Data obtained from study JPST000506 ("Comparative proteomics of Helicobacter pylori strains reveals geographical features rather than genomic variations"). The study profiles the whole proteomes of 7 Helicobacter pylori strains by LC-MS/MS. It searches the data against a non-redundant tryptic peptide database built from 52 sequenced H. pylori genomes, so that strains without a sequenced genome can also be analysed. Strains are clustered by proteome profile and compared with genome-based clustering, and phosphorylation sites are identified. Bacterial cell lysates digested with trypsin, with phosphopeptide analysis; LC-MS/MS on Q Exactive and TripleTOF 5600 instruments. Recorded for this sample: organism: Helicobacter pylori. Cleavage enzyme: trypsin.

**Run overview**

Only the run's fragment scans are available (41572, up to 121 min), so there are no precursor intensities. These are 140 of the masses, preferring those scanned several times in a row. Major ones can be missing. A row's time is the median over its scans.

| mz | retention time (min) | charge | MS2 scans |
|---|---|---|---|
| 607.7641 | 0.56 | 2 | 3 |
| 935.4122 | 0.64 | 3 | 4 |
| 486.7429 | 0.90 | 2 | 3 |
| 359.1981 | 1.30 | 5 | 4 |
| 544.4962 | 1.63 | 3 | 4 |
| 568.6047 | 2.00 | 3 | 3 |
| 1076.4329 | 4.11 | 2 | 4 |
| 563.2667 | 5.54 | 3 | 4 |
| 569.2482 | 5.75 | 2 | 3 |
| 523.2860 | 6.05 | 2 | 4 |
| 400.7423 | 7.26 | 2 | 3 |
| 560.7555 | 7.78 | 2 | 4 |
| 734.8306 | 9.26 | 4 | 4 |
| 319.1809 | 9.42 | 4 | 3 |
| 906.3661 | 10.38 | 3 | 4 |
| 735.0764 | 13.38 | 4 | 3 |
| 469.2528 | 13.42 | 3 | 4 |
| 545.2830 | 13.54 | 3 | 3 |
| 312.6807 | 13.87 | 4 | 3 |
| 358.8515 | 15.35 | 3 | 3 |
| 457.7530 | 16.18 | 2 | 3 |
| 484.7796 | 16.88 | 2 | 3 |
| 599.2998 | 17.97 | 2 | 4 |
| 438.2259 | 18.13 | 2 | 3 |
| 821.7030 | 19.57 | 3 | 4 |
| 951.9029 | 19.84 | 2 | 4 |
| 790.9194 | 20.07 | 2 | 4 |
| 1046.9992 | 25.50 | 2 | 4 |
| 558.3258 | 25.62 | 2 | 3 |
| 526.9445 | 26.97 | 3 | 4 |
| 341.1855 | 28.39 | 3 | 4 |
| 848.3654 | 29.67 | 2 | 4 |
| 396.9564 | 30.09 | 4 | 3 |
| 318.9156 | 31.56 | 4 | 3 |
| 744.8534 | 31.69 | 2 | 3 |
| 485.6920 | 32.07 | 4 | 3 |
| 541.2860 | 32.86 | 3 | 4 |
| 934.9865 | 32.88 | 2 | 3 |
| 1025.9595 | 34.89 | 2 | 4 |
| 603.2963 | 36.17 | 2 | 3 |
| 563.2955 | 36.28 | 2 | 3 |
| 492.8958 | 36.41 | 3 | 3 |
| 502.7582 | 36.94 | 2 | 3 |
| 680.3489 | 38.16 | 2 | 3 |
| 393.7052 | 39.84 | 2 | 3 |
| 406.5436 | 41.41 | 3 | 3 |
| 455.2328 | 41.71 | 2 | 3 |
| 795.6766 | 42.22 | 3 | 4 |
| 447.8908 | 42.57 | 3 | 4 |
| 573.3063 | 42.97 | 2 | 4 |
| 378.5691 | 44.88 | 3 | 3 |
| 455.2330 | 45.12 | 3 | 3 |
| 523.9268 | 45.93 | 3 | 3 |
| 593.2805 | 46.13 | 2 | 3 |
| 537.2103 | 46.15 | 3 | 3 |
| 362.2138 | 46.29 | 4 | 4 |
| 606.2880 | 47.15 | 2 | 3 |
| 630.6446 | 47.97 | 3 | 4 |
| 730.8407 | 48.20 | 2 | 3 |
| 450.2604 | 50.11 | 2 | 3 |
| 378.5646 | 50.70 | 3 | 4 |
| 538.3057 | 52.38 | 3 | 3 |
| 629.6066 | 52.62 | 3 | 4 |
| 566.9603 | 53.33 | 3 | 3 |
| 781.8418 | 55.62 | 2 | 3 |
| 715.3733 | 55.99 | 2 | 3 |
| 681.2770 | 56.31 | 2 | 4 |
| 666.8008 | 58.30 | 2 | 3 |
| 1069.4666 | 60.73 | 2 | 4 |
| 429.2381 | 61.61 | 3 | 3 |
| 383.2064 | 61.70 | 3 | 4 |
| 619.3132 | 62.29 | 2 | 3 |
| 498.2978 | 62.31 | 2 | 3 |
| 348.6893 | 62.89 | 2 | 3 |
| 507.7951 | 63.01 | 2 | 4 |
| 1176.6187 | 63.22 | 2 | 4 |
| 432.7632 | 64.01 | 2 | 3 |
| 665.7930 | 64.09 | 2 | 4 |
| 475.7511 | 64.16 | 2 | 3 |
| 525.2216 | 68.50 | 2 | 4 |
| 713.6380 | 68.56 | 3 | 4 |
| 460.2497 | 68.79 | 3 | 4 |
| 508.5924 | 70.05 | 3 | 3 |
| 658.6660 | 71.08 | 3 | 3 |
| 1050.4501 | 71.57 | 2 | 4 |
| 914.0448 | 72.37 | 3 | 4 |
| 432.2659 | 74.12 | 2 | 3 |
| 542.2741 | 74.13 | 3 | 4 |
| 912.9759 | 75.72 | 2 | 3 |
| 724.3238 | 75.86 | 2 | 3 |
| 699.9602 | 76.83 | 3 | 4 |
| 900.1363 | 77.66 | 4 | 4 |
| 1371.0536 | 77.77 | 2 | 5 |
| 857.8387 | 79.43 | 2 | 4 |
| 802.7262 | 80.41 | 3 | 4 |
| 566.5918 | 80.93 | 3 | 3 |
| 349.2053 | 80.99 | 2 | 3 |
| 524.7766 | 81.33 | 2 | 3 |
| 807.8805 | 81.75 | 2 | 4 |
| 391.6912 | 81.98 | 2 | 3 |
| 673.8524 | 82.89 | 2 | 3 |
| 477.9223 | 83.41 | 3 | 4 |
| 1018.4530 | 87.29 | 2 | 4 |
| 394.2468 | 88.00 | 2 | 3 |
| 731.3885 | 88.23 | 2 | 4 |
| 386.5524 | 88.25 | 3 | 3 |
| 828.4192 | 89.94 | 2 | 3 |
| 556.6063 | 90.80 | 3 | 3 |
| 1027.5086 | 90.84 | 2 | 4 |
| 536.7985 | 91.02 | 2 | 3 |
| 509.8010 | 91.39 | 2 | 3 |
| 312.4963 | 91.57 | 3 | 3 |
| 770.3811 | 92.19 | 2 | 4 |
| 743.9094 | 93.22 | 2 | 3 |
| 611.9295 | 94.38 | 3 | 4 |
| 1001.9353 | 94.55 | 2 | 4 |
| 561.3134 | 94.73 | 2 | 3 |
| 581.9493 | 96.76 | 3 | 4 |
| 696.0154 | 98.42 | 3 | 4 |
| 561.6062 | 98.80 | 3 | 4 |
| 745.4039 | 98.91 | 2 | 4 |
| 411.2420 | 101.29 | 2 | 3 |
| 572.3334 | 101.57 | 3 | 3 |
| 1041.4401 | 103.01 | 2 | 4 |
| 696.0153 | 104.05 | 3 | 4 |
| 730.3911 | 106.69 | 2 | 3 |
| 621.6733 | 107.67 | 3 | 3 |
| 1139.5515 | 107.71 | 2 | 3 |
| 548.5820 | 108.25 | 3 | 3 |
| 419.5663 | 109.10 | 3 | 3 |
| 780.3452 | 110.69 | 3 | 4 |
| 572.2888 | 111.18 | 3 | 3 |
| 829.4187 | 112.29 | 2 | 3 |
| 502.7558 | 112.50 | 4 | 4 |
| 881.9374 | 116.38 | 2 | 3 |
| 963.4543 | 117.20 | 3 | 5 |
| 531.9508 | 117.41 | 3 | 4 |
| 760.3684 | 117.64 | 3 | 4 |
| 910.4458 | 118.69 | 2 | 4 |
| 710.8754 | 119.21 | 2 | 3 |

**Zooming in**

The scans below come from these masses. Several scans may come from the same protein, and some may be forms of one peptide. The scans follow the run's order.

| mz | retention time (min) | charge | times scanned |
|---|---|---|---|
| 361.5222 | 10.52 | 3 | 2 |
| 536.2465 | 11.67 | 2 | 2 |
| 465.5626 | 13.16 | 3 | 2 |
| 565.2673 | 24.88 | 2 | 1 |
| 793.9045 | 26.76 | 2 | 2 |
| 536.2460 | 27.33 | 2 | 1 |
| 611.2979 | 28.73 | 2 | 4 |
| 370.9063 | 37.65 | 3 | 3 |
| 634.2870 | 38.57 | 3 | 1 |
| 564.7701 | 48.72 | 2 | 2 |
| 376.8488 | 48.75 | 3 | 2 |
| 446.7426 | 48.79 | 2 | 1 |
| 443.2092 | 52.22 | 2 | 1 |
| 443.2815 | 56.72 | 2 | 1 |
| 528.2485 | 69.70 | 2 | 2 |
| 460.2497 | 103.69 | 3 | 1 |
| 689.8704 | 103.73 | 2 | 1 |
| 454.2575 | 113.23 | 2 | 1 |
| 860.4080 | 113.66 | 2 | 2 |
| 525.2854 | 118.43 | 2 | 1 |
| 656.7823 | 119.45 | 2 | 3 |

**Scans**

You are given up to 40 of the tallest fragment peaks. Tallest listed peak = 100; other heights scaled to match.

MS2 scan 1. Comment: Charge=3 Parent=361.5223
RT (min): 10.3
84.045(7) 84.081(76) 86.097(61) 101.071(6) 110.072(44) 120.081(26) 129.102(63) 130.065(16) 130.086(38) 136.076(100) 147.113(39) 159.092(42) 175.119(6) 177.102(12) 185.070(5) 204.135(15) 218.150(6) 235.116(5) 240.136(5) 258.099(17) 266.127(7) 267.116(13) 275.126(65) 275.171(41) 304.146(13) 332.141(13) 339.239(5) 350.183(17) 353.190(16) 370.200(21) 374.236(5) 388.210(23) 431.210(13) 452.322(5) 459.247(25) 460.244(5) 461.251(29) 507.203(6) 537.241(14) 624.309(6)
What it could be:
1. HHLAYWGAK	very high
From: Heme chaperone HemW (HG562_06005, A0AAE7P709)
Fragment ions:
84.045(7)(?) 84.081(76)(imm(K-NH3)) 86.097(61)(imm(L/I)) 101.071(6)(?) 110.072(44)(imm(H)) 120.081(26)(?) 129.102(63)(y1-H2O+) 130.065(16)(?) 130.086(38)(y1-NH3+) 136.076(100)(imm(Y)) 147.113(39)(y1+) 159.092(42)(imm(W)) 175.119(6)(?) 177.102(12)(?) 185.070(5)(?) 204.135(15)(?) 218.150(6)(y2+) 235.116(5)(?) 240.136(5)(?) 258.099(17)(?) 266.127(7)(?) 267.116(13)(?) 275.126(65)(b2+) 275.171(41)(y3+) 304.146(13)(y5-NH3++) 332.141(13)(?) 339.239(5)(?) 350.183(17)(?) 353.190(16)(?) 370.200(21)(b3-H2O+) 374.236(5)(?) 388.210(23)(b3+) 431.210(13)(?) 452.322(5)(?) 459.247(25)(b4+) 460.244(5)(?) 461.251(29)(y4+) 507.203(6)(?) 537.241(14)(?) 624.309(6)(y5+)

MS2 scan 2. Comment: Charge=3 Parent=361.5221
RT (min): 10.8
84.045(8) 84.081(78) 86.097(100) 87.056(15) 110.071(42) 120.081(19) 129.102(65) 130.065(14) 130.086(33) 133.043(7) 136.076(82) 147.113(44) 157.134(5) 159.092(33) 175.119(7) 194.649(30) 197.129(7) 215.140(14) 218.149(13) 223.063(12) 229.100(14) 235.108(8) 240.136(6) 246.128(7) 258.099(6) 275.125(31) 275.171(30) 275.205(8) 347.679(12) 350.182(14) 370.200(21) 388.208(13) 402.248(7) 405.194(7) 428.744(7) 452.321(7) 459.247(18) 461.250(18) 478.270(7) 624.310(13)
Same precursor as scan 1. Recurring here: scan 1's b2+, b3+, b4+, y1+, y2+, y3+, y4+ and y5+.
What it could be:
1. HHLAYWGAK	very high
From: Heme chaperone HemW (HG562_06005, A0AAE7P709)
Fragment ions:
84.045(8)(?) 84.081(78)(imm(K-NH3)) 86.097(100)(imm(L/I)) 87.056(15)(?) 110.071(42)(imm(H)) 120.081(19)(?) 129.102(65)(y1-H2O+) 130.065(14)(?) 130.086(33)(y1-NH3+) 133.043(7)(?) 136.076(82)(imm(Y)) 147.113(44)(y1+) 157.134(5)(?) 159.092(33)(imm(W)) 175.119(7)(?) 194.649(30)(?) 197.129(7)(?) 215.140(14)(?) 218.149(13)(y2+) 223.063(12)(?) 229.100(14)(?) 235.108(8)(internal AY) 240.136(6)(?) 246.128(7)(?) 258.099(6)(?) 275.125(31)(b2+) 275.171(30)(y3+) 275.205(8)(?) 347.679(12)(?) 350.182(14)(?) 370.200(21)(b3-H2O+) 388.208(13)(b3+) 402.248(7)(?) 405.194(7)(?) 428.744(7)(?) 452.321(7)(?) 459.247(18)(b4+) 461.250(18)(y4+) 478.270(7)(?) 624.310(13)(y5+)

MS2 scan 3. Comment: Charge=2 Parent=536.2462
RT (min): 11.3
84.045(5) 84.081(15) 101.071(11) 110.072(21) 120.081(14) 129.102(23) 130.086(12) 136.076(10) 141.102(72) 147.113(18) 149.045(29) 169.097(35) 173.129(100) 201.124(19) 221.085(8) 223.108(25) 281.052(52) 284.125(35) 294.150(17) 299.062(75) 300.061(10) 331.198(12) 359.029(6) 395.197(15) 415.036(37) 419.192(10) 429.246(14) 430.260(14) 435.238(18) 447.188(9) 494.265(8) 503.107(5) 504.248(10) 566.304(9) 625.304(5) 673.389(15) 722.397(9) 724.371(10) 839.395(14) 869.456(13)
What it could be:
1. PADYMVTM[Oxidation]K	very high
From: Cytosol aminopeptidase (pepA, O25294)
Fragment ions:
84.045(5)(?) 84.081(15)(imm(K-NH3)) 101.071(11)(?) 110.072(21)(?) 120.081(14)(?) 129.102(23)(y1-H2O+) 130.086(12)(y1-NH3+) 136.076(10)(imm(Y)) 141.102(72)(a2+) 147.113(18)(y1+) 149.045(29)(?) 169.097(35)(b2+) 173.129(100)(?) 201.124(19)(?) 221.085(8)(?) 223.108(25)(?) 281.052(52)(?) 284.125(35)(b3+) 294.150(17)(y2+) 299.062(75)(?) 300.061(10)(?) 331.198(12)(y3-CH4SO+) 359.029(6)(?) 395.197(15)(y3+) 415.036(37)(?) 419.192(10)(a4+) 429.246(14)(?) 430.260(14)(?) 435.238(18)(?) 447.188(9)(b4+) 494.265(8)(y4+) 503.107(5)(?) 504.248(10)(p-CH4SO++) 566.304(9)(?) 625.304(5)(y5+) 673.389(15)(?) 722.397(9)(?) 724.371(10)(y6-CH4SO+) 839.395(14)(y7-CH4SO+) 869.456(13)(?)

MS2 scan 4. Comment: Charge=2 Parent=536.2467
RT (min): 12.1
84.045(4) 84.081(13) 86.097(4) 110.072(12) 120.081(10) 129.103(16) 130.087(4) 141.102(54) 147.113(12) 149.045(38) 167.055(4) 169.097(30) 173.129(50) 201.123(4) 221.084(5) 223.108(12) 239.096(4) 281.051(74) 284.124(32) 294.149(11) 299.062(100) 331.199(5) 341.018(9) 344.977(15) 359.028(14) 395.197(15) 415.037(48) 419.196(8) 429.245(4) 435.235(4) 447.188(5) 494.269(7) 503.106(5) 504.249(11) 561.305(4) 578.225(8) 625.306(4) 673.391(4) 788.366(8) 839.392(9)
Same precursor as scan 3. Recurring here: that scan's b2+, b3+, b4+, y1+, y2+, y3+, y4+ and y5+.
What it could be:
1. PADYMVTM[Oxidation]K	very high
From: Cytosol aminopeptidase (pepA, O25294)
Fragment ions:
84.045(4)(?) 84.081(13)(imm(K-NH3)) 86.097(4)(?) 110.072(12)(?) 120.081(10)(?) 129.103(16)(y1-H2O+) 130.087(4)(y1-NH3+) 141.102(54)(a2+) 147.113(12)(y1+) 149.045(38)(?) 167.055(4)(?) 169.097(30)(b2+) 173.129(50)(?) 201.123(4)(?) 221.084(5)(?) 223.108(12)(?) 239.096(4)(?) 281.051(74)(?) 284.124(32)(b3+) 294.149(11)(y2+) 299.062(100)(?) 331.199(5)(y3-CH4SO+) 341.018(9)(?) 344.977(15)(?) 359.028(14)(?) 395.197(15)(y3+) 415.037(48)(?) 419.196(8)(a4+) 429.245(4)(?) 435.235(4)(?) 447.188(5)(b4+) 494.269(7)(y4+) 503.106(5)(?) 504.249(11)(p-CH4SO++) 561.305(4)(y5-CH4SO+) 578.225(8)(b5+) 625.306(4)(y5+) 673.391(4)(?) 788.366(8)(y6+) 839.392(9)(y7-CH4SO+)

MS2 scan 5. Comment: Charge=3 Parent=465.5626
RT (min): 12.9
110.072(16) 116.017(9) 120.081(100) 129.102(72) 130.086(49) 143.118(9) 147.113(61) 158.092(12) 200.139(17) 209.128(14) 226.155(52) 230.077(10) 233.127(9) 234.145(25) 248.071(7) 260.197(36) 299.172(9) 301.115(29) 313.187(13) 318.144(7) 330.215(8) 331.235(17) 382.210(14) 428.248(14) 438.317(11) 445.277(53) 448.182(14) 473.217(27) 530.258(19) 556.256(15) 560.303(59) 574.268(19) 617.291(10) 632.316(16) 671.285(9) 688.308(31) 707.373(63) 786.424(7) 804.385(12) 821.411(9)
What it could be:
1. KPSC[Carbamidomethyl]TNFDNAIK	very high
From: Heme chaperone HemW (HG562_06005, A0AAE7P709)
Fragment ions:
110.072(16)(?) 116.017(9)(?) 120.081(100)(imm(F)) 129.102(72)(y1-H2O+) 130.086(49)(y1-NH3+) 143.118(9)(?) 147.113(61)(y1+) 158.092(12)(?) 200.139(17)(?) 209.128(14)(b2-NH3+) 226.155(52)(b2+) 230.077(10)(internal DN) 233.127(9)(?) 234.145(25)(?) 248.071(7)(internal SC[Carbamidomethyl]) 260.197(36)(y2+) 299.172(9)(internal NAI) 301.115(29)(internal DNA) 313.187(13)(b3+) 318.144(7)(?) 330.215(8)(?) 331.235(17)(y3+) 382.210(14)(?) 428.248(14)(y4-NH3+) 438.317(11)(?) 445.277(53)(y4+) 448.182(14)(internal FDNA) 473.217(27)(b4+) 530.258(19)(?) 556.256(15)(b5-H2O+) 560.303(59)(y5+) 574.268(19)(b5+) 617.291(10)(?) 632.316(16)(?) 671.285(9)(b6-NH3+) 688.308(31)(b6+) 707.373(63)(y6+) 786.424(7)(?) 804.385(12)(y7-NH3+) 821.411(9)(y7+)

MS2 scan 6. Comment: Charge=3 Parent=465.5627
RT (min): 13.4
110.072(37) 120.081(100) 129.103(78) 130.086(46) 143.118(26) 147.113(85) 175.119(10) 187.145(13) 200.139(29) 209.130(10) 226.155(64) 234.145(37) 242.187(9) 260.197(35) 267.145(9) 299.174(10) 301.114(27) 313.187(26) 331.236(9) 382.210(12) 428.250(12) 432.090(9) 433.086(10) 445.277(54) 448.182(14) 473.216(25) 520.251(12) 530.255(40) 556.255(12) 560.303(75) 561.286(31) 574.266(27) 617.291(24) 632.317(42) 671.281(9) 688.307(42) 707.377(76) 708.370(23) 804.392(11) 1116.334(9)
The same precursor as scan 5. Shared peaks include that scan's b5+, b6+, y1+, y2+, y3+, y4+, y5+ and y6+.
What it could be:
1. KPSC[Carbamidomethyl]TNFDNAIK	very high
From: Heme chaperone HemW (HG562_06005, A0AAE7P709)
Fragment ions:
110.072(37)(?) 120.081(100)(imm(F)) 129.103(78)(y1-H2O+) 130.086(46)(y1-NH3+) 143.118(26)(?) 147.113(85)(y1+) 175.119(10)(?) 187.145(13)(?) 200.139(29)(?) 209.130(10)(b2-NH3+) 226.155(64)(b2+) 234.145(37)(?) 242.187(9)(y2-H2O+) 260.197(35)(y2+) 267.145(9)(?) 299.174(10)(?) 301.114(27)(internal DNA) 313.187(26)(b3+) 331.236(9)(y3+) 382.210(12)(?) 428.250(12)(y4-NH3+) 432.090(9)(?) 433.086(10)(?) 445.277(54)(y4+) 448.182(14)(internal FDNA) 473.216(25)(b4+) 520.251(12)(?) 530.255(40)(?) 556.255(12)(b5-H2O+) 560.303(75)(y5+) 561.286(31)(?) 574.266(27)(b5+) 617.291(24)(?) 632.317(42)(?) 671.281(9)(b6-NH3+) 688.307(42)(b6+) 707.377(76)(y6+) 708.370(23)(?) 804.392(11)(y7-NH3+) 1116.334(9)(?)

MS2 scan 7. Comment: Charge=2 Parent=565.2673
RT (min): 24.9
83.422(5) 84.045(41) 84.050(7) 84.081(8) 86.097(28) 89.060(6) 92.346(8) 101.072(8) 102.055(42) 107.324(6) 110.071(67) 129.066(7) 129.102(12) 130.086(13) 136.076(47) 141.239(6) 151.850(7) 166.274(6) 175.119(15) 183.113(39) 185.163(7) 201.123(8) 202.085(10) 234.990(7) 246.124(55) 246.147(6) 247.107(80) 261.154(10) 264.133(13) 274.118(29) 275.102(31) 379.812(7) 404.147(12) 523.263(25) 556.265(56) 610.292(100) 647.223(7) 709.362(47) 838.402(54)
What it could be:
1. QYEVSNYAR	very high
From: Heme chaperone HemW (HG562_06005, A0AAE7P709)
Fragment ions:
83.422(5)(?) 84.045(41)(imm(E-H2O)) 84.050(7)(?) 84.081(8)(?) 86.097(28)(?) 89.060(6)(?) 92.346(8)(?) 101.072(8)(a1+) 102.055(42)(imm(E)) 107.324(6)(?) 110.071(67)(?) 129.066(7)(?) 129.102(12)(?) 130.086(13)(?) 136.076(47)(imm(Y)) 141.239(6)(?) 151.850(7)(?) 166.274(6)(?) 175.119(15)(y1+) 183.113(39)(?) 185.163(7)(?) 201.123(8)(?) 202.085(10)(?) 234.990(7)(?) 246.124(55)(?) 246.147(6)(?) 247.107(80)(?) 261.154(10)(?) 264.133(13)(a2+) 274.118(29)(b2-H2O+) 275.102(31)(b2-NH3+) 379.812(7)(?) 404.147(12)(b3-NH3+) 523.263(25)(y4+) 556.265(56)(p-H2O++) 610.292(100)(y5+) 647.223(7)(?) 709.362(47)(y6+) 838.402(54)(y7+)

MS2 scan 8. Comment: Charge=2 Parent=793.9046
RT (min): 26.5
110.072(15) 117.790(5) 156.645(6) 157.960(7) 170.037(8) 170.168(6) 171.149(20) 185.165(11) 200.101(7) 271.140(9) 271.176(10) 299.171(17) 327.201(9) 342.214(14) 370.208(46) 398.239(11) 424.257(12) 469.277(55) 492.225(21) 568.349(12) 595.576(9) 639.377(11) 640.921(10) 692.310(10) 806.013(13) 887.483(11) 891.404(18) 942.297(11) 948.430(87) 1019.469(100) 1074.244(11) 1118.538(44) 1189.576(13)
What it could be:
1. VVAGAAVAGGAAAESEEK	high
From: Large ribosomal subunit protein bL12 (rplL, P55834)
Fragment ions:
110.072(15)(?) 117.790(5)(?) 156.645(6)(?) 157.960(7)(?) 170.037(8)(?) 170.168(6)(?) 171.149(20)(a2+) 185.165(11)(?) 200.101(7)(internal AGA) 271.140(9)(internal AGAA) 271.176(10)(?) 299.171(17)(internal VAGA) 327.201(9)(b4+) 342.214(14)(?) 370.208(46)(?) 398.239(11)(b5+) 424.257(12)(?) 469.277(55)(b6+) 492.225(21)(y4+) 568.349(12)(b7+) 595.576(9)(?) 639.377(11)(b8+) 640.921(10)(?) 692.310(10)(y6+) 806.013(13)(?) 887.483(11)(?) 891.404(18)(y9+) 942.297(11)(?) 948.430(87)(y10+) 1019.469(100)(y11+) 1074.244(11)(?) 1118.538(44)(y12+) 1189.576(13)(y13+)

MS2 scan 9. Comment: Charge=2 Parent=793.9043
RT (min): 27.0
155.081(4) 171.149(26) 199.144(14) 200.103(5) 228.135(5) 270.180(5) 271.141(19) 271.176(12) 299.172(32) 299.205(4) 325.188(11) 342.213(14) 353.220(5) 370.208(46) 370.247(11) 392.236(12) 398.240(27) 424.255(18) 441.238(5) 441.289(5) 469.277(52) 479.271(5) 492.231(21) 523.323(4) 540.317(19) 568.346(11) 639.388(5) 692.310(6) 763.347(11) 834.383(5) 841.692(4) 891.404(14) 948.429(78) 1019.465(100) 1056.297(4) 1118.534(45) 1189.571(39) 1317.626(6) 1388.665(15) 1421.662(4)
The same precursor as scan 8. Shared peaks include that scan's b8+, y4+, y6+, y9+, y10+, y11+, y12+ and y13+.
What it could be:
1. VVAGAAVAGGAAAESEEK	very high
From: Large ribosomal subunit protein bL12 (rplL, P55834)
Fragment ions:
155.081(4)(?) 171.149(26)(a2+) 199.144(14)(b2+) 200.103(5)(internal AGA) 228.135(5)(internal VAG) 270.180(5)(b3+) 271.141(19)(internal AGAA) 271.176(12)(?) 299.172(32)(internal VAGA) 299.205(4)(?) 325.188(11)(?) 342.213(14)(?) 353.220(5)(?) 370.208(46)(?) 370.247(11)(a5+) 392.236(12)(?) 398.240(27)(b5+) 424.255(18)(?) 441.238(5)(?) 441.289(5)(?) 469.277(52)(b6+) 479.271(5)(?) 492.231(21)(y4+) 523.323(4)(?) 540.317(19)(?) 568.346(11)(b7+) 639.388(5)(b8+) 692.310(6)(y6+) 763.347(11)(y7+) 834.383(5)(y8+) 841.692(4)(?) 891.404(14)(y9+) 948.429(78)(y10+) 1019.465(100)(y11+) 1056.297(4)(?) 1118.534(45)(y12+) 1189.571(39)(y13+) 1317.626(6)(y15+) 1388.665(15)(y16+) 1421.662(4)(?)

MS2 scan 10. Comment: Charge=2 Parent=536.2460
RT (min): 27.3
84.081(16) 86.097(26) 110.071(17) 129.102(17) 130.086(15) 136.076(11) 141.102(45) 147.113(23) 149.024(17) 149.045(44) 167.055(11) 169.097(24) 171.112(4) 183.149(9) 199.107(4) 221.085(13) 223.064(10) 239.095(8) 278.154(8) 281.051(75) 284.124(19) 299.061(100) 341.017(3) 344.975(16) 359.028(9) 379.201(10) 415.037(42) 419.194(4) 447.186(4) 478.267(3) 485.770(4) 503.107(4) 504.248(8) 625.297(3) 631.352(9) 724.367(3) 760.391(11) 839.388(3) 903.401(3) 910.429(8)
Same precursor as scan 3, but 16 min later. A modification may sit on another residue here, which would move the fragments between the two sites. The peaks in common include scan 3's b2+, b3+, b4+ and y1+.
What it could be:
1. PADYM[Oxidation]VTMK	very high
From: Cytosol aminopeptidase (pepA, O25294)
Fragment ions:
84.081(16)(imm(K-NH3)) 86.097(26)(?) 110.071(17)(?) 129.102(17)(y1-H2O+) 130.086(15)(y1-NH3+) 136.076(11)(imm(Y)) 141.102(45)(a2+) 147.113(23)(y1+) 149.024(17)(?) 149.045(44)(?) 167.055(11)(?) 169.097(24)(b2+) 171.112(4)(?) 183.149(9)(?) 199.107(4)(?) 221.085(13)(?) 223.064(10)(?) 239.095(8)(?) 278.154(8)(y2+) 281.051(75)(?) 284.124(19)(b3+) 299.061(100)(?) 341.017(3)(?) 344.975(16)(?) 359.028(9)(?) 379.201(10)(y3+) 415.037(42)(?) 419.194(4)(a4+) 447.186(4)(b4+) 478.267(3)(y4+) 485.770(4)(?) 503.107(4)(?) 504.248(8)(p-CH4SO++) 625.297(3)(?) 631.352(9)(?) 724.367(3)(y6-CH4SO+) 760.391(11)(?) 839.388(3)(?) 903.401(3)(y7+) 910.429(8)(y8-CH4SO+)

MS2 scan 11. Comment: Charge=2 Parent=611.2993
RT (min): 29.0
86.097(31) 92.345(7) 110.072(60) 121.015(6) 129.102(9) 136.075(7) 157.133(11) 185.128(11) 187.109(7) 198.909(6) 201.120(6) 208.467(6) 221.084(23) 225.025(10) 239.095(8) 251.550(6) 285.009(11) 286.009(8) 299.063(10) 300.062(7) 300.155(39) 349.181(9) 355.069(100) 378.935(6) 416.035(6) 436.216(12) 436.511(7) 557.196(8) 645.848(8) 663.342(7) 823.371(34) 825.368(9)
What it could be:
1. IADVC[Carbamidomethyl]NISSSR	very high
From: Cytosol aminopeptidase (pepA, O25294)
Fragment ions:
86.097(31)(imm(L/I)) 92.345(7)(?) 110.072(60)(?) 121.015(6)(?) 129.102(9)(?) 136.075(7)(?) 157.133(11)(a2+) 185.128(11)(b2+) 187.109(7)(?) 198.909(6)(?) 201.120(6)(?) 208.467(6)(?) 221.084(23)(?) 225.025(10)(?) 239.095(8)(?) 251.550(6)(?) 285.009(11)(?) 286.009(8)(?) 299.063(10)(?) 300.062(7)(?) 300.155(39)(b3+) 349.181(9)(y3+) 355.069(100)(?) 378.935(6)(?) 416.035(6)(?) 436.216(12)(y4+) 436.511(7)(?) 557.196(8)(?) 645.848(8)(?) 663.342(7)(y6+) 823.371(34)(y7+) 825.368(9)(?)

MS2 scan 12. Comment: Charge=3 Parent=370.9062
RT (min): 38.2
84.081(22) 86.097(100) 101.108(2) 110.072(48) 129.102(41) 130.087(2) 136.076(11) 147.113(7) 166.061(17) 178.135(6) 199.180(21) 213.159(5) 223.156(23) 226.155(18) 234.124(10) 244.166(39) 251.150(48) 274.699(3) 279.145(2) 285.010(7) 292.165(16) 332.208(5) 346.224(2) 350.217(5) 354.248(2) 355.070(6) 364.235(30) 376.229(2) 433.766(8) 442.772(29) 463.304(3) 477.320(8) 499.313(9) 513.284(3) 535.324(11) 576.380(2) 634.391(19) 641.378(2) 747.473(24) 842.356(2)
What it could be:
1. LIHLVYKPK	very high
From: Cytosol aminopeptidase (pepA, O25294)
Fragment ions:
84.081(22)(imm(K-NH3)) 86.097(100)(imm(L/I)) 101.108(2)(imm(K)) 110.072(48)(imm(H)) 129.102(41)(y1-H2O+) 130.087(2)(y1-NH3+) 136.076(11)(imm(Y)) 147.113(7)(y1+) 166.061(17)(?) 178.135(6)(?) 199.180(21)(a2+) 213.159(5)(internal LV) 223.156(23)(internal IH-CO) 226.155(18)(y2-H2O+) 234.124(10)(?) 244.166(39)(y2+) 251.150(48)(internal IH) 274.699(3)(?) 279.145(2)(?) 285.010(7)(?) 292.165(16)(internal YK) 332.208(5)(?) 346.224(2)(b3-H2O+) 350.217(5)(internal HLV) 354.248(2)(y3-H2O+) 355.070(6)(?) 364.235(30)(b3+) 376.229(2)(?) 433.766(8)(?) 442.772(29)(y7++) 463.304(3)(internal IHLV) 477.320(8)(b4+) 499.313(9)(y8++) 513.284(3)(internal HLVY) 535.324(11)(y4+) 576.380(2)(?) 634.391(19)(y5+) 641.378(2)(?) 747.473(24)(y6+) 842.356(2)(?)

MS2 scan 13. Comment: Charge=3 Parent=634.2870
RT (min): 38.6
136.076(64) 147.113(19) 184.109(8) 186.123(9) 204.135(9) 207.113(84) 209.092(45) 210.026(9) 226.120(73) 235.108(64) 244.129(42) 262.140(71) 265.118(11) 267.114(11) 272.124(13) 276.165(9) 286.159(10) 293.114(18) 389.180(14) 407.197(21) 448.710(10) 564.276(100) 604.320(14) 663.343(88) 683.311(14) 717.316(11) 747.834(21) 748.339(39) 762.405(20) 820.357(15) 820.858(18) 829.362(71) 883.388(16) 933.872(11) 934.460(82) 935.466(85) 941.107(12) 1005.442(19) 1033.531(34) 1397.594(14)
What it could be:
1. DKYEVFGDRHYNDDK	high
From: Acetyl-coenzyme A carboxylase carboxyl transferase subunit alpha (accA, O25283)
Fragment ions:
136.076(64)(imm(Y)) 147.113(19)(y1+) 184.109(8)(?) 186.123(9)(?) 204.135(9)(?) 207.113(84)(?) 209.092(45)(?) 210.026(9)(?) 226.120(73)(b2-H2O+) 235.108(64)(?) 244.129(42)(b2+) 262.140(71)(y2+) 265.118(11)(?) 267.114(11)(?) 272.124(13)(?) 276.165(9)(?) 286.159(10)(?) 293.114(18)(?) 389.180(14)(b3-H2O+) 407.197(21)(b3+) 448.710(10)(?) 564.276(100)(?) 604.320(14)(?) 663.343(88)(?) 683.311(14)(y11++) 717.316(11)(?) 747.834(21)(y12++) 748.339(39)(?) 762.405(20)(?) 820.357(15)(b13++) 820.858(18)(y13-NH3++) 829.362(71)(y13++) 883.388(16)(?) 933.872(11)(?) 934.460(82)(?) 935.466(85)(?) 941.107(12)(?) 1005.442(19)(?) 1033.531(34)(?) 1397.594(14)(?)

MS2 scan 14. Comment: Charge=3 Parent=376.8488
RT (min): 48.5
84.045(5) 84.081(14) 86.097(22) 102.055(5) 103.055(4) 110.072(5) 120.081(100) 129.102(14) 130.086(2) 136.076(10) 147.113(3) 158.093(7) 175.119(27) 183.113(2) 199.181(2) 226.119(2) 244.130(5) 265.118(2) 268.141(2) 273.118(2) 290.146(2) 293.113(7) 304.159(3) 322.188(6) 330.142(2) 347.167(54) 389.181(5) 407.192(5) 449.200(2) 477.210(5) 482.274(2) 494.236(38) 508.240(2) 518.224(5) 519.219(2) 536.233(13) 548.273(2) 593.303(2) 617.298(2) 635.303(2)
What it could be:
1. DKYEVFGDR	very high
From: Acetyl-coenzyme A carboxylase carboxyl transferase subunit alpha (accA, O25283)
Fragment ions:
84.045(5)(imm(E-H2O)) 84.081(14)(imm(K-NH3)) 86.097(22)(?) 102.055(5)(imm(E)) 103.055(4)(?) 110.072(5)(?) 120.081(100)(imm(F)) 129.102(14)(?) 130.086(2)(?) 136.076(10)(imm(Y)) 147.113(3)(?) 158.093(7)(y1-NH3+) 175.119(27)(y1+) 183.113(2)(?) 199.181(2)(?) 226.119(2)(b2-H2O+) 244.130(5)(b2+) 265.118(2)(internal YE-CO) 268.141(2)(?) 273.118(2)(y2-NH3+) 290.146(2)(y2+) 293.113(7)(internal YE) 304.159(3)(?) 322.188(6)(?) 330.142(2)(y3-NH3+) 347.167(54)(y3+) 389.181(5)(b3-H2O+) 407.192(5)(b3+) 449.200(2)(?) 477.210(5)(y4-NH3+) 482.274(2)(?) 494.236(38)(y4+) 508.240(2)(a4+) 518.224(5)(b4-H2O+) 519.219(2)(?) 536.233(13)(b4+) 548.273(2)(?) 593.303(2)(y5+) 617.298(2)(b5-H2O+) 635.303(2)(b5+)

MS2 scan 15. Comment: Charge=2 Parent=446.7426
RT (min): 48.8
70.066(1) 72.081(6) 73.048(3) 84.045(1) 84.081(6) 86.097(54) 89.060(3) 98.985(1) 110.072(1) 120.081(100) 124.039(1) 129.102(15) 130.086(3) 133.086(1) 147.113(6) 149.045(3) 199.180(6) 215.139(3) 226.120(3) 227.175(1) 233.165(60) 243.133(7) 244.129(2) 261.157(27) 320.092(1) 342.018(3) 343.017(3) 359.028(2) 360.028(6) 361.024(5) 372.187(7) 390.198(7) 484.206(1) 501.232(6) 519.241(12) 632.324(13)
What it could be:
1. FLIEENK	very high
From: Heme chaperone HemW (HG562_06005, A0AAE7P709)
Fragment ions:
70.066(1)(?) 72.081(6)(?) 73.048(3)(?) 84.045(1)(imm(E-H2O)) 84.081(6)(imm(K-NH3)) 86.097(54)(imm(L/I)) 89.060(3)(?) 98.985(1)(?) 110.072(1)(?) 120.081(100)(imm(F)) 124.039(1)(?) 129.102(15)(y1-H2O+) 130.086(3)(y1-NH3+) 133.086(1)(?) 147.113(6)(y1+) 149.045(3)(?) 199.180(6)(internal LI-CO) 215.139(3)(internal IE-CO) 226.120(3)(?) 227.175(1)(internal LI) 233.165(60)(a2+) 243.133(7)(internal IE) 244.129(2)(y2-NH3+) 261.157(27)(b2+) 320.092(1)(?) 342.018(3)(?) 343.017(3)(?) 359.028(2)(?) 360.028(6)(?) 361.024(5)(?) 372.187(7)(y3-H2O+) 390.198(7)(y3+) 484.206(1)(?) 501.232(6)(y4-H2O+) 519.241(12)(y4+) 632.324(13)(b5+)

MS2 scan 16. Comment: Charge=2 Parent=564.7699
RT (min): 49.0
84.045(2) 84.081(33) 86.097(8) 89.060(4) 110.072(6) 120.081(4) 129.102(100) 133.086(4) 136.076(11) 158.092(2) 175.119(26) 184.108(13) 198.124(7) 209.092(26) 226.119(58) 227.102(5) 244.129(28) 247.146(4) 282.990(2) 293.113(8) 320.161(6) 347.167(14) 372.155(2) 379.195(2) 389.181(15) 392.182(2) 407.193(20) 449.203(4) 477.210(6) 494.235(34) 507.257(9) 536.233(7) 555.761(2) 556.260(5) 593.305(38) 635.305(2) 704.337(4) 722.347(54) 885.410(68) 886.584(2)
Same neutral mass as scan 14, in a different charge state and at about the same time. Recurring here: scan 14's b2+, b3+, b4+, b5+, y1+, y3+, y4+ and y5+.
What it could be:
1. DKYEVFGDR	very high
From: Acetyl-coenzyme A carboxylase carboxyl transferase subunit alpha (accA, O25283)
Fragment ions:
84.045(2)(imm(E-H2O)) 84.081(33)(imm(K-NH3)) 86.097(8)(?) 89.060(4)(?) 110.072(6)(?) 120.081(4)(imm(F)) 129.102(100)(?) 133.086(4)(?) 136.076(11)(imm(Y)) 158.092(2)(y1-NH3+) 175.119(26)(y1+) 184.108(13)(?) 198.124(7)(?) 209.092(26)(?) 226.119(58)(b2-H2O+) 227.102(5)(b2-NH3+) 244.129(28)(b2+) 247.146(4)(internal VF) 282.990(2)(?) 293.113(8)(internal YE) 320.161(6)(?) 347.167(14)(y3+) 372.155(2)(?) 379.195(2)(a3+) 389.181(15)(b3-H2O+) 392.182(2)(internal YEV) 407.193(20)(b3+) 449.203(4)(?) 477.210(6)(y4-NH3+) 494.235(34)(y4+) 507.257(9)(y8++) 536.233(7)(b4+) 555.761(2)(p-H2O++) 556.260(5)(p-NH3++) 593.305(38)(y5+) 635.305(2)(b5+) 704.337(4)(y6-H2O+) 722.347(54)(y6+) 885.410(68)(y7+) 886.584(2)(?)

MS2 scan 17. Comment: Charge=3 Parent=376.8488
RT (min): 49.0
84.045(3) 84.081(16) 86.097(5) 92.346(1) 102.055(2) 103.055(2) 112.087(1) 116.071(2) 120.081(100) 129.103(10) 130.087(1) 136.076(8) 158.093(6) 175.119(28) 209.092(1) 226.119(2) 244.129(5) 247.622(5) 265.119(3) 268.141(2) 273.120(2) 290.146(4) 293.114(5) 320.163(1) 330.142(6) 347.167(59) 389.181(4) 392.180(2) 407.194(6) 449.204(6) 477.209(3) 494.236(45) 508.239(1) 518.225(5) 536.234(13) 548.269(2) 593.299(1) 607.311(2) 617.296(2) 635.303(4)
Same precursor as scan 14. The peaks in common include scan 14's b3+, b4+, b5+, y1+, y2+, y3+, y4+ and y5+.
What it could be:
1. DKYEVFGDR	very high
From: Acetyl-coenzyme A carboxylase carboxyl transferase subunit alpha (accA, O25283)
Fragment ions:
84.045(3)(imm(E-H2O)) 84.081(16)(imm(K-NH3)) 86.097(5)(?) 92.346(1)(?) 102.055(2)(imm(E)) 103.055(2)(?) 112.087(1)(imm(R-NH3)) 116.071(2)(?) 120.081(100)(imm(F)) 129.103(10)(?) 130.087(1)(?) 136.076(8)(imm(Y)) 158.093(6)(y1-NH3+) 175.119(28)(y1+) 209.092(1)(?) 226.119(2)(b2-H2O+) 244.129(5)(b2+) 247.622(5)(y4++) 265.119(3)(internal YE-CO) 268.141(2)(?) 273.120(2)(y2-NH3+) 290.146(4)(y2+) 293.114(5)(internal YE) 320.163(1)(?) 330.142(6)(y3-NH3+) 347.167(59)(y3+) 389.181(4)(b3-H2O+) 392.180(2)(internal YEV) 407.194(6)(b3+) 449.204(6)(?) 477.209(3)(y4-NH3+) 494.236(45)(y4+) 508.239(1)(a4+) 518.225(5)(b4-H2O+) 536.234(13)(b4+) 548.269(2)(?) 593.299(1)(y5+) 607.311(2)(a5+) 617.296(2)(b5-H2O+) 635.303(4)(b5+)

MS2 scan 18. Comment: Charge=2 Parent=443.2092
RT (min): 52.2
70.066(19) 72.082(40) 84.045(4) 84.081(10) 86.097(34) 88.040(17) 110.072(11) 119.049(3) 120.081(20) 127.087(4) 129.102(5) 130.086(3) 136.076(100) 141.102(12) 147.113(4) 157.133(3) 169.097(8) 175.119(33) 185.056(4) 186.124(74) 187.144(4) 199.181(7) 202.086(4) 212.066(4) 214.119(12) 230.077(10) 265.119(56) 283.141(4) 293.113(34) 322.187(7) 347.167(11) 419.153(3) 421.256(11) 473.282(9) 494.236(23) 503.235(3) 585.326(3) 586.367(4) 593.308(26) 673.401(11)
Against scan 14, this peptide measures about 243.12 Da lighter. The peaks in common include scan 14's y1+, y3+, y4+ and y5+. Shifted by that mass: scan 14's b4+ to 293.11 (b2+ here).
What it could be:
1. YEVFGDR	high
From: Acetyl-coenzyme A carboxylase carboxyl transferase subunit alpha (accA, O25283)
Fragment ions:
70.066(19)(?) 72.082(40)(imm(V)) 84.045(4)(imm(E-H2O)) 84.081(10)(?) 86.097(34)(?) 88.040(17)(imm(D)) 110.072(11)(?) 119.049(3)(?) 120.081(20)(imm(F)) 127.087(4)(?) 129.102(5)(?) 130.086(3)(?) 136.076(100)(imm(Y)) 141.102(12)(?) 147.113(4)(?) 157.133(3)(?) 169.097(8)(?) 175.119(33)(y1+) 185.056(4)(?) 186.124(74)(?) 187.144(4)(?) 199.181(7)(?) 202.086(4)(?) 212.066(4)(?) 214.119(12)(?) 230.077(10)(?) 265.119(56)(a2+) 283.141(4)(?) 293.113(34)(b2+) 322.187(7)(?) 347.167(11)(y3+) 419.153(3)(?) 421.256(11)(?) 473.282(9)(?) 494.236(23)(y4+) 503.235(3)(?) 585.326(3)(?) 586.367(4)(?) 593.308(26)(y5+) 673.401(11)(?)

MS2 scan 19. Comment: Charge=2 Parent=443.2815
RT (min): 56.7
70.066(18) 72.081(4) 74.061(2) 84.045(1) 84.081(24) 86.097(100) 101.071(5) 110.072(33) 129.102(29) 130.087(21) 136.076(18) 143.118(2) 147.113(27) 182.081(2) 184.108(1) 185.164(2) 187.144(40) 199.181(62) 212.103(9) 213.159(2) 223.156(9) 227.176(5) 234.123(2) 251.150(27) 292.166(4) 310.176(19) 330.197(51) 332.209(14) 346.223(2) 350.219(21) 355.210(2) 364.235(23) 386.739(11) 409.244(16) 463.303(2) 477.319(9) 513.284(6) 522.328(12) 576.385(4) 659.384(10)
Compared with scan 12, this peptide measures about 225.15 Da lighter. Shared peaks include scan 12's b3+, b4+ and y1+. Shifted by that mass, divided by the ion's charge: scan 12's y4+ to 310.18 (y2+ here), y5+ to 409.24 (y3+ here), y6+ to 522.33 (y4+ here), y7++ to 330.20 (y5++ here), y8++ to 386.74 (y6++ here).
What it could be:
1. LIHLVYK	very high
From: Cytosol aminopeptidase (pepA, O25294)
Fragment ions:
70.066(18)(?) 72.081(4)(imm(V)) 74.061(2)(?) 84.045(1)(?) 84.081(24)(imm(K-NH3)) 86.097(100)(imm(L/I)) 101.071(5)(?) 110.072(33)(imm(H)) 129.102(29)(y1-H2O+) 130.087(21)(y1-NH3+) 136.076(18)(imm(Y)) 143.118(2)(?) 147.113(27)(y1+) 182.081(2)(?) 184.108(1)(?) 185.164(2)(internal LV-CO) 187.144(40)(?) 199.181(62)(a2+) 212.103(9)(?) 213.159(2)(internal LV) 223.156(9)(internal IH-CO) 227.176(5)(b2+) 234.123(2)(?) 251.150(27)(internal IH) 292.166(4)(y2-H2O+) 310.176(19)(y2+) 330.197(51)(y5++) 332.209(14)(?) 346.223(2)(b3-H2O+) 350.219(21)(internal HLV) 355.210(2)(?) 364.235(23)(b3+) 386.739(11)(y6++) 409.244(16)(y3+) 463.303(2)(internal IHLV) 477.319(9)(b4+) 513.284(6)(internal HLVY) 522.328(12)(y4+) 576.385(4)(b5+) 659.384(10)(y5+)

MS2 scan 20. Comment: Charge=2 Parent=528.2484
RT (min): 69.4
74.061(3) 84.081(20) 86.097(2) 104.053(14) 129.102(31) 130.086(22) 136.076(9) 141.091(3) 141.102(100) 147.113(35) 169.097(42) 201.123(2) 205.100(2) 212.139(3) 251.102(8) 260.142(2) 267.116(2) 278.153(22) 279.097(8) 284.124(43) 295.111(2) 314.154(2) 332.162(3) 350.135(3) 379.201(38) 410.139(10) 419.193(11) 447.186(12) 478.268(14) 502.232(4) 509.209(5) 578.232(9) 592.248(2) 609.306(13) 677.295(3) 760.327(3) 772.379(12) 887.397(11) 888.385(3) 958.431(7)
Relative to scan 10, this peptide measures about 16.00 Da lighter. Shared peaks include scan 10's b2+, b3+, b4+, y1+, y2+, y3+ and y4+. Moved by the same mass: that scan's y7+ to 887.40.
What it could be:
1. PADYMVTMK	very high
From: Cytosol aminopeptidase (pepA, O25294)
Fragment ions:
74.061(3)(imm(T)) 84.081(20)(imm(K-NH3)) 86.097(2)(?) 104.053(14)(imm(M)) 129.102(31)(y1-H2O+) 130.086(22)(y1-NH3+) 136.076(9)(imm(Y)) 141.091(3)(?) 141.102(100)(a2+) 147.113(35)(y1+) 169.097(42)(b2+) 201.123(2)(internal VT) 205.100(2)(?) 212.139(3)(?) 251.102(8)(internal DY-CO) 260.142(2)(y2-H2O+) 267.116(2)(internal YM-CO) 278.153(22)(y2+) 279.097(8)(internal DY) 284.124(43)(b3+) 295.111(2)(internal YM) 314.154(2)(internal MVT-H2O) 332.162(3)(internal MVT) 350.135(3)(internal ADY) 379.201(38)(y3+) 410.139(10)(internal DYM) 419.193(11)(a4+) 447.186(12)(b4+) 478.268(14)(y4+) 502.232(4)(?) 509.209(5)(internal DYMV) 578.232(9)(b5+) 592.248(2)(?) 609.306(13)(y5+) 677.295(3)(b6+) 760.327(3)(b7-H2O+) 772.379(12)(y6+) 887.397(11)(y7+) 888.385(3)(?) 958.431(7)(y8+)

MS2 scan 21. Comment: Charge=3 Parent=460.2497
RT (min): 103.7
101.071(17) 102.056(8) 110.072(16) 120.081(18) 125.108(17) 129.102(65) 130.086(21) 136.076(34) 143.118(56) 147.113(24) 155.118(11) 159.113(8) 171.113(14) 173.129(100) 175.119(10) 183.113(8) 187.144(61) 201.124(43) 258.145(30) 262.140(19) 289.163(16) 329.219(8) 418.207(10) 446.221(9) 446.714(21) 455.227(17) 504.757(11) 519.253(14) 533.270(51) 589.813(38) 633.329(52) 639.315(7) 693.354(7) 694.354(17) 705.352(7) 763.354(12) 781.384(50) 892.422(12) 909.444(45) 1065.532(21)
What it could be:
1. LSLGVQSFREDK	very high
From: Heme chaperone HemW (HG562_06005, A0AAE7P709)
Fragment ions:
101.071(17)(imm(Q)) 102.056(8)(imm(E)) 110.072(16)(?) 120.081(18)(imm(F)) 125.108(17)(?) 129.102(65)(y1-H2O+) 130.086(21)(y1-NH3+) 136.076(34)(?) 143.118(56)(internal LG-CO) 147.113(24)(y1+) 155.118(11)(?) 159.113(8)(?) 171.113(14)(internal LG) 173.129(100)(a2+) 175.119(10)(?) 183.113(8)(b2-H2O+) 187.144(61)(?) 201.124(43)(b2+) 258.145(30)(internal SLG) 262.140(19)(y2+) 289.163(16)(?) 329.219(8)(?) 418.207(10)(?) 446.221(9)(y7-H2O++) 446.714(21)(y7-NH3++) 455.227(17)(y7++) 504.757(11)(y8++) 519.253(14)(?) 533.270(51)(y9++) 589.813(38)(y10++) 633.329(52)(y11++) 639.315(7)(?) 693.354(7)(?) 694.354(17)(y5+) 705.352(7)(?) 763.354(12)(?) 781.384(50)(y6+) 892.422(12)(y7-NH3+) 909.444(45)(y7+) 1065.532(21)(y9+)

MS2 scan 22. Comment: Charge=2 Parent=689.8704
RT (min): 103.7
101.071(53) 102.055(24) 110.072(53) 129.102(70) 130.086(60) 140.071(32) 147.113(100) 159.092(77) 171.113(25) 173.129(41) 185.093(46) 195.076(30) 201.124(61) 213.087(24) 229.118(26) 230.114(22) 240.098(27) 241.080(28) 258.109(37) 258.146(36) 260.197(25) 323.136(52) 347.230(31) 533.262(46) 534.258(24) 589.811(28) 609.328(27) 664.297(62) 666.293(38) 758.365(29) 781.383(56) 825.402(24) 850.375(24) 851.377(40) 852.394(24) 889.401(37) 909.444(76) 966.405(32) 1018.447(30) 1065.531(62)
The same neutral mass as scan 21, at another charge and at about the same time. The peaks in common include scan 21's b2+, y1+, y6+, y7+, y9+ and y10++.
What it could be:
1. LSLGVQSFREDK	high
From: Heme chaperone HemW (HG562_06005, A0AAE7P709)
Fragment ions:
101.071(53)(imm(Q)) 102.055(24)(imm(E)) 110.072(53)(?) 129.102(70)(y1-H2O+) 130.086(60)(y1-NH3+) 140.071(32)(?) 147.113(100)(y1+) 159.092(77)(?) 171.113(25)(?) 173.129(41)(a2+) 185.093(46)(?) 195.076(30)(?) 201.124(61)(b2+) 213.087(24)(?) 229.118(26)(?) 230.114(22)(?) 240.098(27)(?) 241.080(28)(?) 258.109(37)(?) 258.146(36)(internal SLG) 260.197(25)(?) 323.136(52)(?) 347.230(31)(?) 533.262(46)(?) 534.258(24)(?) 589.811(28)(y10++) 609.328(27)(?) 664.297(62)(?) 666.293(38)(?) 758.365(29)(?) 781.383(56)(y6+) 825.402(24)(?) 850.375(24)(?) 851.377(40)(?) 852.394(24)(?) 889.401(37)(?) 909.444(76)(y7+) 966.405(32)(?) 1018.447(30)(?) 1065.531(62)(y9+)

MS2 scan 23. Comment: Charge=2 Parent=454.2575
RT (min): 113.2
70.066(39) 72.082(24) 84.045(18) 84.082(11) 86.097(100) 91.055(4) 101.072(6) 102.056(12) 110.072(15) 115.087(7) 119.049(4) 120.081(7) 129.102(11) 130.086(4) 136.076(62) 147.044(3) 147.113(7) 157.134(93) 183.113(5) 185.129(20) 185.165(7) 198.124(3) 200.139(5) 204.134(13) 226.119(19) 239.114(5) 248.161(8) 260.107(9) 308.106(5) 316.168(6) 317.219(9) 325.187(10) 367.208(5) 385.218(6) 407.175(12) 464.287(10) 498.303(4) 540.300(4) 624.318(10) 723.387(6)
What it could be:
1. AIVC[Carbamidomethyl]FIGK	very high
From: a variant or close relative of Acetyl-coenzyme A carboxylase carboxyl transferase subunit alpha (accA, O25283)
Fragment ions:
70.066(39)(?) 72.082(24)(imm(V)) 84.045(18)(?) 84.082(11)(imm(K-NH3)) 86.097(100)(imm(L/I)) 91.055(4)(?) 101.072(6)(?) 102.056(12)(?) 110.072(15)(?) 115.087(7)(?) 119.049(4)(?) 120.081(7)(imm(F)) 129.102(11)(y1-H2O+) 130.086(4)(y1-NH3+) 136.076(62)(?) 147.044(3)(?) 147.113(7)(y1+) 157.134(93)(a2+) 183.113(5)(?) 185.129(20)(b2+) 185.165(7)(?) 198.124(3)(?) 200.139(5)(?) 204.134(13)(y2+) 226.119(19)(?) 239.114(5)(?) 248.161(8)(?) 260.107(9)(internal VC[Carbamidomethyl]) 308.106(5)(internal C[Carbamidomethyl]F) 316.168(6)(?) 317.219(9)(y3+) 325.187(10)(?) 367.208(5)(?) 385.218(6)(?) 407.175(12)(internal VC[Carbamidomethyl]F) 464.287(10)(y4+) 498.303(4)(?) 540.300(4)(?) 624.318(10)(y5+) 723.387(6)(y6+)

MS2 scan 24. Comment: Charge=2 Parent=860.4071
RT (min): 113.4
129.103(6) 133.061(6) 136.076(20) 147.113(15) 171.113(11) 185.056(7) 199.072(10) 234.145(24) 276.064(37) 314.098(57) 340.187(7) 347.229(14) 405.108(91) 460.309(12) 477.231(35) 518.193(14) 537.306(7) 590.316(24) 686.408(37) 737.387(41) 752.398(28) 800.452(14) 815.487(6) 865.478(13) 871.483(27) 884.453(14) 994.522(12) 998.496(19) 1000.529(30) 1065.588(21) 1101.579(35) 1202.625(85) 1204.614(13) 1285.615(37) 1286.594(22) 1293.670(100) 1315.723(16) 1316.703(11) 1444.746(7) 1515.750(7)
What it could be:
1. DC[Carbamidomethyl]EITTEANPELISK	very high
From: a variant or close relative of Heme chaperone HemW (HG562_06005, A0AAE7P709)
Fragment ions:
129.103(6)(y1-H2O+) 133.061(6)(?) 136.076(20)(?) 147.113(15)(y1+) 171.113(11)(?) 185.056(7)(?) 199.072(10)(?) 234.145(24)(y2+) 276.064(37)(b2+) 314.098(57)(?) 340.187(7)(internal PEL) 347.229(14)(y3+) 405.108(91)(b3+) 460.309(12)(y4+) 477.231(35)(?) 518.193(14)(b4+) 537.306(7)(?) 590.316(24)(?) 686.408(37)(y6+) 737.387(41)(?) 752.398(28)(?) 800.452(14)(y7+) 815.487(6)(?) 865.478(13)(?) 871.483(27)(y8+) 884.453(14)(?) 994.522(12)(?) 998.496(19)(?) 1000.529(30)(y9+) 1065.588(21)(?) 1101.579(35)(y10+) 1202.625(85)(y11+) 1204.614(13)(?) 1285.615(37)(?) 1286.594(22)(?) 1293.670(100)(?) 1315.723(16)(?) 1316.703(11)(?) 1444.746(7)(y13+) 1515.750(7)(?)

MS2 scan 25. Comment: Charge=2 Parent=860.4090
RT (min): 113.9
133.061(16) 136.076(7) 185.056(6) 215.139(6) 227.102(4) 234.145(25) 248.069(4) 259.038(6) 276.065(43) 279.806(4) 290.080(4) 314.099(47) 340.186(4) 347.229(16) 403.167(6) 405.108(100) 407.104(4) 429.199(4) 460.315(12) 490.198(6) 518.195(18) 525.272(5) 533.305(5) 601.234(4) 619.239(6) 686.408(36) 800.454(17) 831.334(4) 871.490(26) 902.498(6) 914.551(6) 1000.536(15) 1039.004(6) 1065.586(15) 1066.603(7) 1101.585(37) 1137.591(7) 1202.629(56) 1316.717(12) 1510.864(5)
The same precursor as scan 24. The peaks in common include that scan's y3+, y4+, y6+, y7+, y8+, y9+, y10+ and y11+.
What it could be:
1. DC[Carbamidomethyl]EITTEANPELISK	very high
From: a variant or close relative of Heme chaperone HemW (HG562_06005, A0AAE7P709)
Fragment ions:
133.061(16)(?) 136.076(7)(?) 185.056(6)(?) 215.139(6)(internal IT) 227.102(4)(internal PE) 234.145(25)(y2+) 248.069(4)(a2+) 259.038(6)(?) 276.065(43)(b2+) 279.806(4)(?) 290.080(4)(internal C[Carbamidomethyl]E) 314.099(47)(?) 340.186(4)(internal PEL) 347.229(16)(y3+) 403.167(6)(internal C[Carbamidomethyl]EI) 405.108(100)(b3+) 407.104(4)(?) 429.199(4)(?) 460.315(12)(y4+) 490.198(6)(a4+) 518.195(18)(b4+) 525.272(5)(?) 533.305(5)(?) 601.234(4)(b5-H2O+) 619.239(6)(b5+) 686.408(36)(y6+) 800.454(17)(y7+) 831.334(4)(?) 871.490(26)(y8+) 902.498(6)(?) 914.551(6)(?) 1000.536(15)(y9+) 1039.004(6)(?) 1065.586(15)(?) 1066.603(7)(?) 1101.585(37)(y10+) 1137.591(7)(?) 1202.629(56)(y11+) 1316.717(12)(?) 1510.864(5)(?)

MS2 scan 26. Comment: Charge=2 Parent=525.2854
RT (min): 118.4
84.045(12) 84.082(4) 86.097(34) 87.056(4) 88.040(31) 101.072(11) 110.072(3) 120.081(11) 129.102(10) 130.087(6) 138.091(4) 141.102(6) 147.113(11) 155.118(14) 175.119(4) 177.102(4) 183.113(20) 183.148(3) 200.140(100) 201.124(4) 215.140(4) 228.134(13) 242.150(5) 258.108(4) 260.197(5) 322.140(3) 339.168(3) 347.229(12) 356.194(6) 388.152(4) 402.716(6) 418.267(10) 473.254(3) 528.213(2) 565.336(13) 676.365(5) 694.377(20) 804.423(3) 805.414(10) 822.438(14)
What it could be:
1. NLQEFASLK	very high
From: Acetyl-coenzyme A carboxylase carboxyl transferase subunit alpha (accA, O25283)
Fragment ions:
84.045(12)(imm(E-H2O)) 84.082(4)(imm(K-NH3)) 86.097(34)(imm(L/I)) 87.056(4)(a1+) 88.040(31)(?) 101.072(11)(imm(Q)) 110.072(3)(?) 120.081(11)(imm(F)) 129.102(10)(y1-H2O+) 130.087(6)(y1-NH3+) 138.091(4)(?) 141.102(6)(?) 147.113(11)(y1+) 155.118(14)(?) 175.119(4)(?) 177.102(4)(?) 183.113(20)(?) 183.148(3)(?) 200.140(100)(a2+) 201.124(4)(y4-NH3++) 215.140(4)(?) 228.134(13)(b2+) 242.150(5)(internal LQ) 258.108(4)(internal QE) 260.197(5)(y2+) 322.140(3)(?) 339.168(3)(b3-NH3+) 347.229(12)(y3+) 356.194(6)(b3+) 388.152(4)(?) 402.716(6)(y7-H2O++) 418.267(10)(y4+) 473.254(3)(?) 528.213(2)(?) 565.336(13)(y5+) 676.365(5)(y6-H2O+) 694.377(20)(y6+) 804.423(3)(y7-H2O+) 805.414(10)(y7-NH3+) 822.438(14)(y7+)

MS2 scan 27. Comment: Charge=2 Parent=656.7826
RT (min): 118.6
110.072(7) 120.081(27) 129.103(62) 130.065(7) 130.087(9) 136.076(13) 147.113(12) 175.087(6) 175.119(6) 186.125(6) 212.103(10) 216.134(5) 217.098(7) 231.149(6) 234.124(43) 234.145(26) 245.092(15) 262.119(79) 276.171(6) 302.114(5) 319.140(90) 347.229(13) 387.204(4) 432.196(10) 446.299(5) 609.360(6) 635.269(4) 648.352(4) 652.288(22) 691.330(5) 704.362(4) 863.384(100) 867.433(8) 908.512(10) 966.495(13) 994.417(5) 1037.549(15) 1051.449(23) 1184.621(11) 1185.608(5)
What it could be:
1. NFGMPNPC[Carbamidomethyl]GYR	very high
From: Acetyl-coenzyme A carboxylase carboxyl transferase subunit alpha (accA, O25283)
Fragment ions:
110.072(7)(?) 120.081(27)(imm(F)) 129.103(62)(?) 130.065(7)(?) 130.087(9)(?) 136.076(13)(imm(Y)) 147.113(12)(?) 175.087(6)(?) 175.119(6)(y1+) 186.125(6)(?) 212.103(10)(internal PN) 216.134(5)(?) 217.098(7)(?) 231.149(6)(?) 234.124(43)(a2+) 234.145(26)(?) 245.092(15)(b2-NH3+) 262.119(79)(b2+) 276.171(6)(?) 302.114(5)(b3-NH3+) 319.140(90)(b3+) 347.229(13)(?) 387.204(4)(?) 432.196(10)(y7++) 446.299(5)(?) 609.360(6)(?) 635.269(4)(?) 648.352(4)(?) 652.288(22)(y5+) 691.330(5)(?) 704.362(4)(?) 863.384(100)(y7+) 867.433(8)(?) 908.512(10)(?) 966.495(13)(?) 994.417(5)(y8+) 1037.549(15)(?) 1051.449(23)(y9+) 1184.621(11)(?) 1185.608(5)(?)
Probably mixed in: KFEGEIYVLSK (2+), giving y1+ 147.11, y2+ 234.15, b2+ 276.17, y3+ 347.23, y4+ 446.30, y5+ 609.36, b6+ 704.36, y8+ 908.51, b8+ 966.50, y9+ 1037.55, y10+ 1184.62

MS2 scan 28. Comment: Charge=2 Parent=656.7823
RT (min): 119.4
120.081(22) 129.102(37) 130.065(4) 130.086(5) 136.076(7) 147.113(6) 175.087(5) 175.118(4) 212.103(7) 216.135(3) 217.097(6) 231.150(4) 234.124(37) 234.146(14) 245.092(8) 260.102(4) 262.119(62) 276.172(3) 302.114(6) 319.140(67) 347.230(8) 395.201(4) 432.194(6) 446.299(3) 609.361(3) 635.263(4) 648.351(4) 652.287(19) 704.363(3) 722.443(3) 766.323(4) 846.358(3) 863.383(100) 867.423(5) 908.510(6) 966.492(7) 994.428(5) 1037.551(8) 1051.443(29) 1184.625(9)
Same precursor as scan 27. Recurring here: scan 27's b2+, b3+, y1+, y5+, y7+, y7++, y8+ and y9+.
What it could be:
1. NFGMPNPC[Carbamidomethyl]GYR	very high
From: Acetyl-coenzyme A carboxylase carboxyl transferase subunit alpha (accA, O25283)
Fragment ions:
120.081(22)(imm(F)) 129.102(37)(?) 130.065(4)(?) 130.086(5)(?) 136.076(7)(imm(Y)) 147.113(6)(?) 175.087(5)(?) 175.118(4)(y1+) 212.103(7)(internal PN) 216.135(3)(?) 217.097(6)(?) 231.150(4)(?) 234.124(37)(a2+) 234.146(14)(?) 245.092(8)(b2-NH3+) 260.102(4)(?) 262.119(62)(b2+) 276.172(3)(?) 302.114(6)(b3-NH3+) 319.140(67)(b3+) 347.230(8)(?) 395.201(4)(y3+) 432.194(6)(y7++) 446.299(3)(?) 609.361(3)(?) 635.263(4)(y5-NH3+) 648.351(4)(?) 652.287(19)(y5+) 704.363(3)(?) 722.443(3)(?) 766.323(4)(y6+) 846.358(3)(y7-NH3+) 863.383(100)(y7+) 867.423(5)(?) 908.510(6)(?) 966.492(7)(?) 994.428(5)(y8+) 1037.551(8)(?) 1051.443(29)(y9+) 1184.625(9)(?)
Probably mixed in: KFEGEIYVLSK (2+), giving y1+ 147.11, y2+ 234.15, b2+ 276.17, y3+ 347.23, y4+ 446.30, y5+ 609.36, b6+ 704.36, y6+ 722.44, b7+ 867.42, y8+ 908.51, b8+ 966.49, y9+ 1037.55, y10+ 1184.63

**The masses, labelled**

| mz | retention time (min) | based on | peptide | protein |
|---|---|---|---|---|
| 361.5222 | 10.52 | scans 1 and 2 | HHLAYWGAK | Heme chaperone HemW (A0AAE7P709) |
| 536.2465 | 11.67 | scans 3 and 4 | PADYMVTM[Oxidation]K | pepA |
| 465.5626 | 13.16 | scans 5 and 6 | KPSC[Carbamidomethyl]TNFDNAIK | Heme chaperone HemW (A0AAE7P709) |
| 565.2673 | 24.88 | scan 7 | QYEVSNYAR | Heme chaperone HemW (A0AAE7P709) |
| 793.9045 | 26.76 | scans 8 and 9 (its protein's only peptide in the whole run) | VVAGAAVAGGAAAESEEK | rplL (rests on one peptide) |
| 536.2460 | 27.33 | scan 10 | PADYM[Oxidation]VTMK | pepA |
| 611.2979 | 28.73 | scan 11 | IADVC[Carbamidomethyl]NISSSR | pepA |
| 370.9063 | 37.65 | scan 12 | LIHLVYKPK | pepA |
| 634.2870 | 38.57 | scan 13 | DKYEVFGDRHYNDDK | accA |
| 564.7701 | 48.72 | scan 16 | DKYEVFGDR | accA |
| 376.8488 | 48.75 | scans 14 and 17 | DKYEVFGDR | accA |
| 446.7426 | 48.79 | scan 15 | FLIEENK | Heme chaperone HemW (A0AAE7P709) |
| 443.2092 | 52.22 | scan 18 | YEVFGDR | accA |
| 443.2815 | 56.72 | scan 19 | LIHLVYK | pepA |
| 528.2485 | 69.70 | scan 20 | PADYMVTMK | pepA |
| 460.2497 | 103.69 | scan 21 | LSLGVQSFREDK | Heme chaperone HemW (A0AAE7P709) |
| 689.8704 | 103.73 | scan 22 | LSLGVQSFREDK | Heme chaperone HemW (A0AAE7P709) |
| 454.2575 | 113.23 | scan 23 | AIVC[Carbamidomethyl]FIGK | a variant or close relative of accA |
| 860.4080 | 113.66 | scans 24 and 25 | DC[Carbamidomethyl]EITTEANPELISK | a variant or close relative of Heme chaperone HemW (A0AAE7P709) |
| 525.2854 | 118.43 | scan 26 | NLQEFASLK | accA |
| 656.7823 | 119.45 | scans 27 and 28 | NFGMPNPC[Carbamidomethyl]GYR | accA |

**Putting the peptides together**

- Scans 1, 2, 5, 6, 7, 15, 21, 22, 24 and 25: 6 peptides of Heme chaperone HemW (HG562_06005, A0AAE7P709) or of its close relatives.
- Scans 3, 4, 10, 11, 12, 19 and 20: 4 peptides of Cytosol aminopeptidase (pepA, O25294). These scans cover residues 239-247, 271-279 and 422-432 of its 496 residues.
- Scans 13, 14, 16, 17, 18, 23, 26, 27 and 28: 6 peptides of Acetyl-coenzyme A carboxylase carboxyl transferase subunit alpha (accA, O25283) or of its close relatives.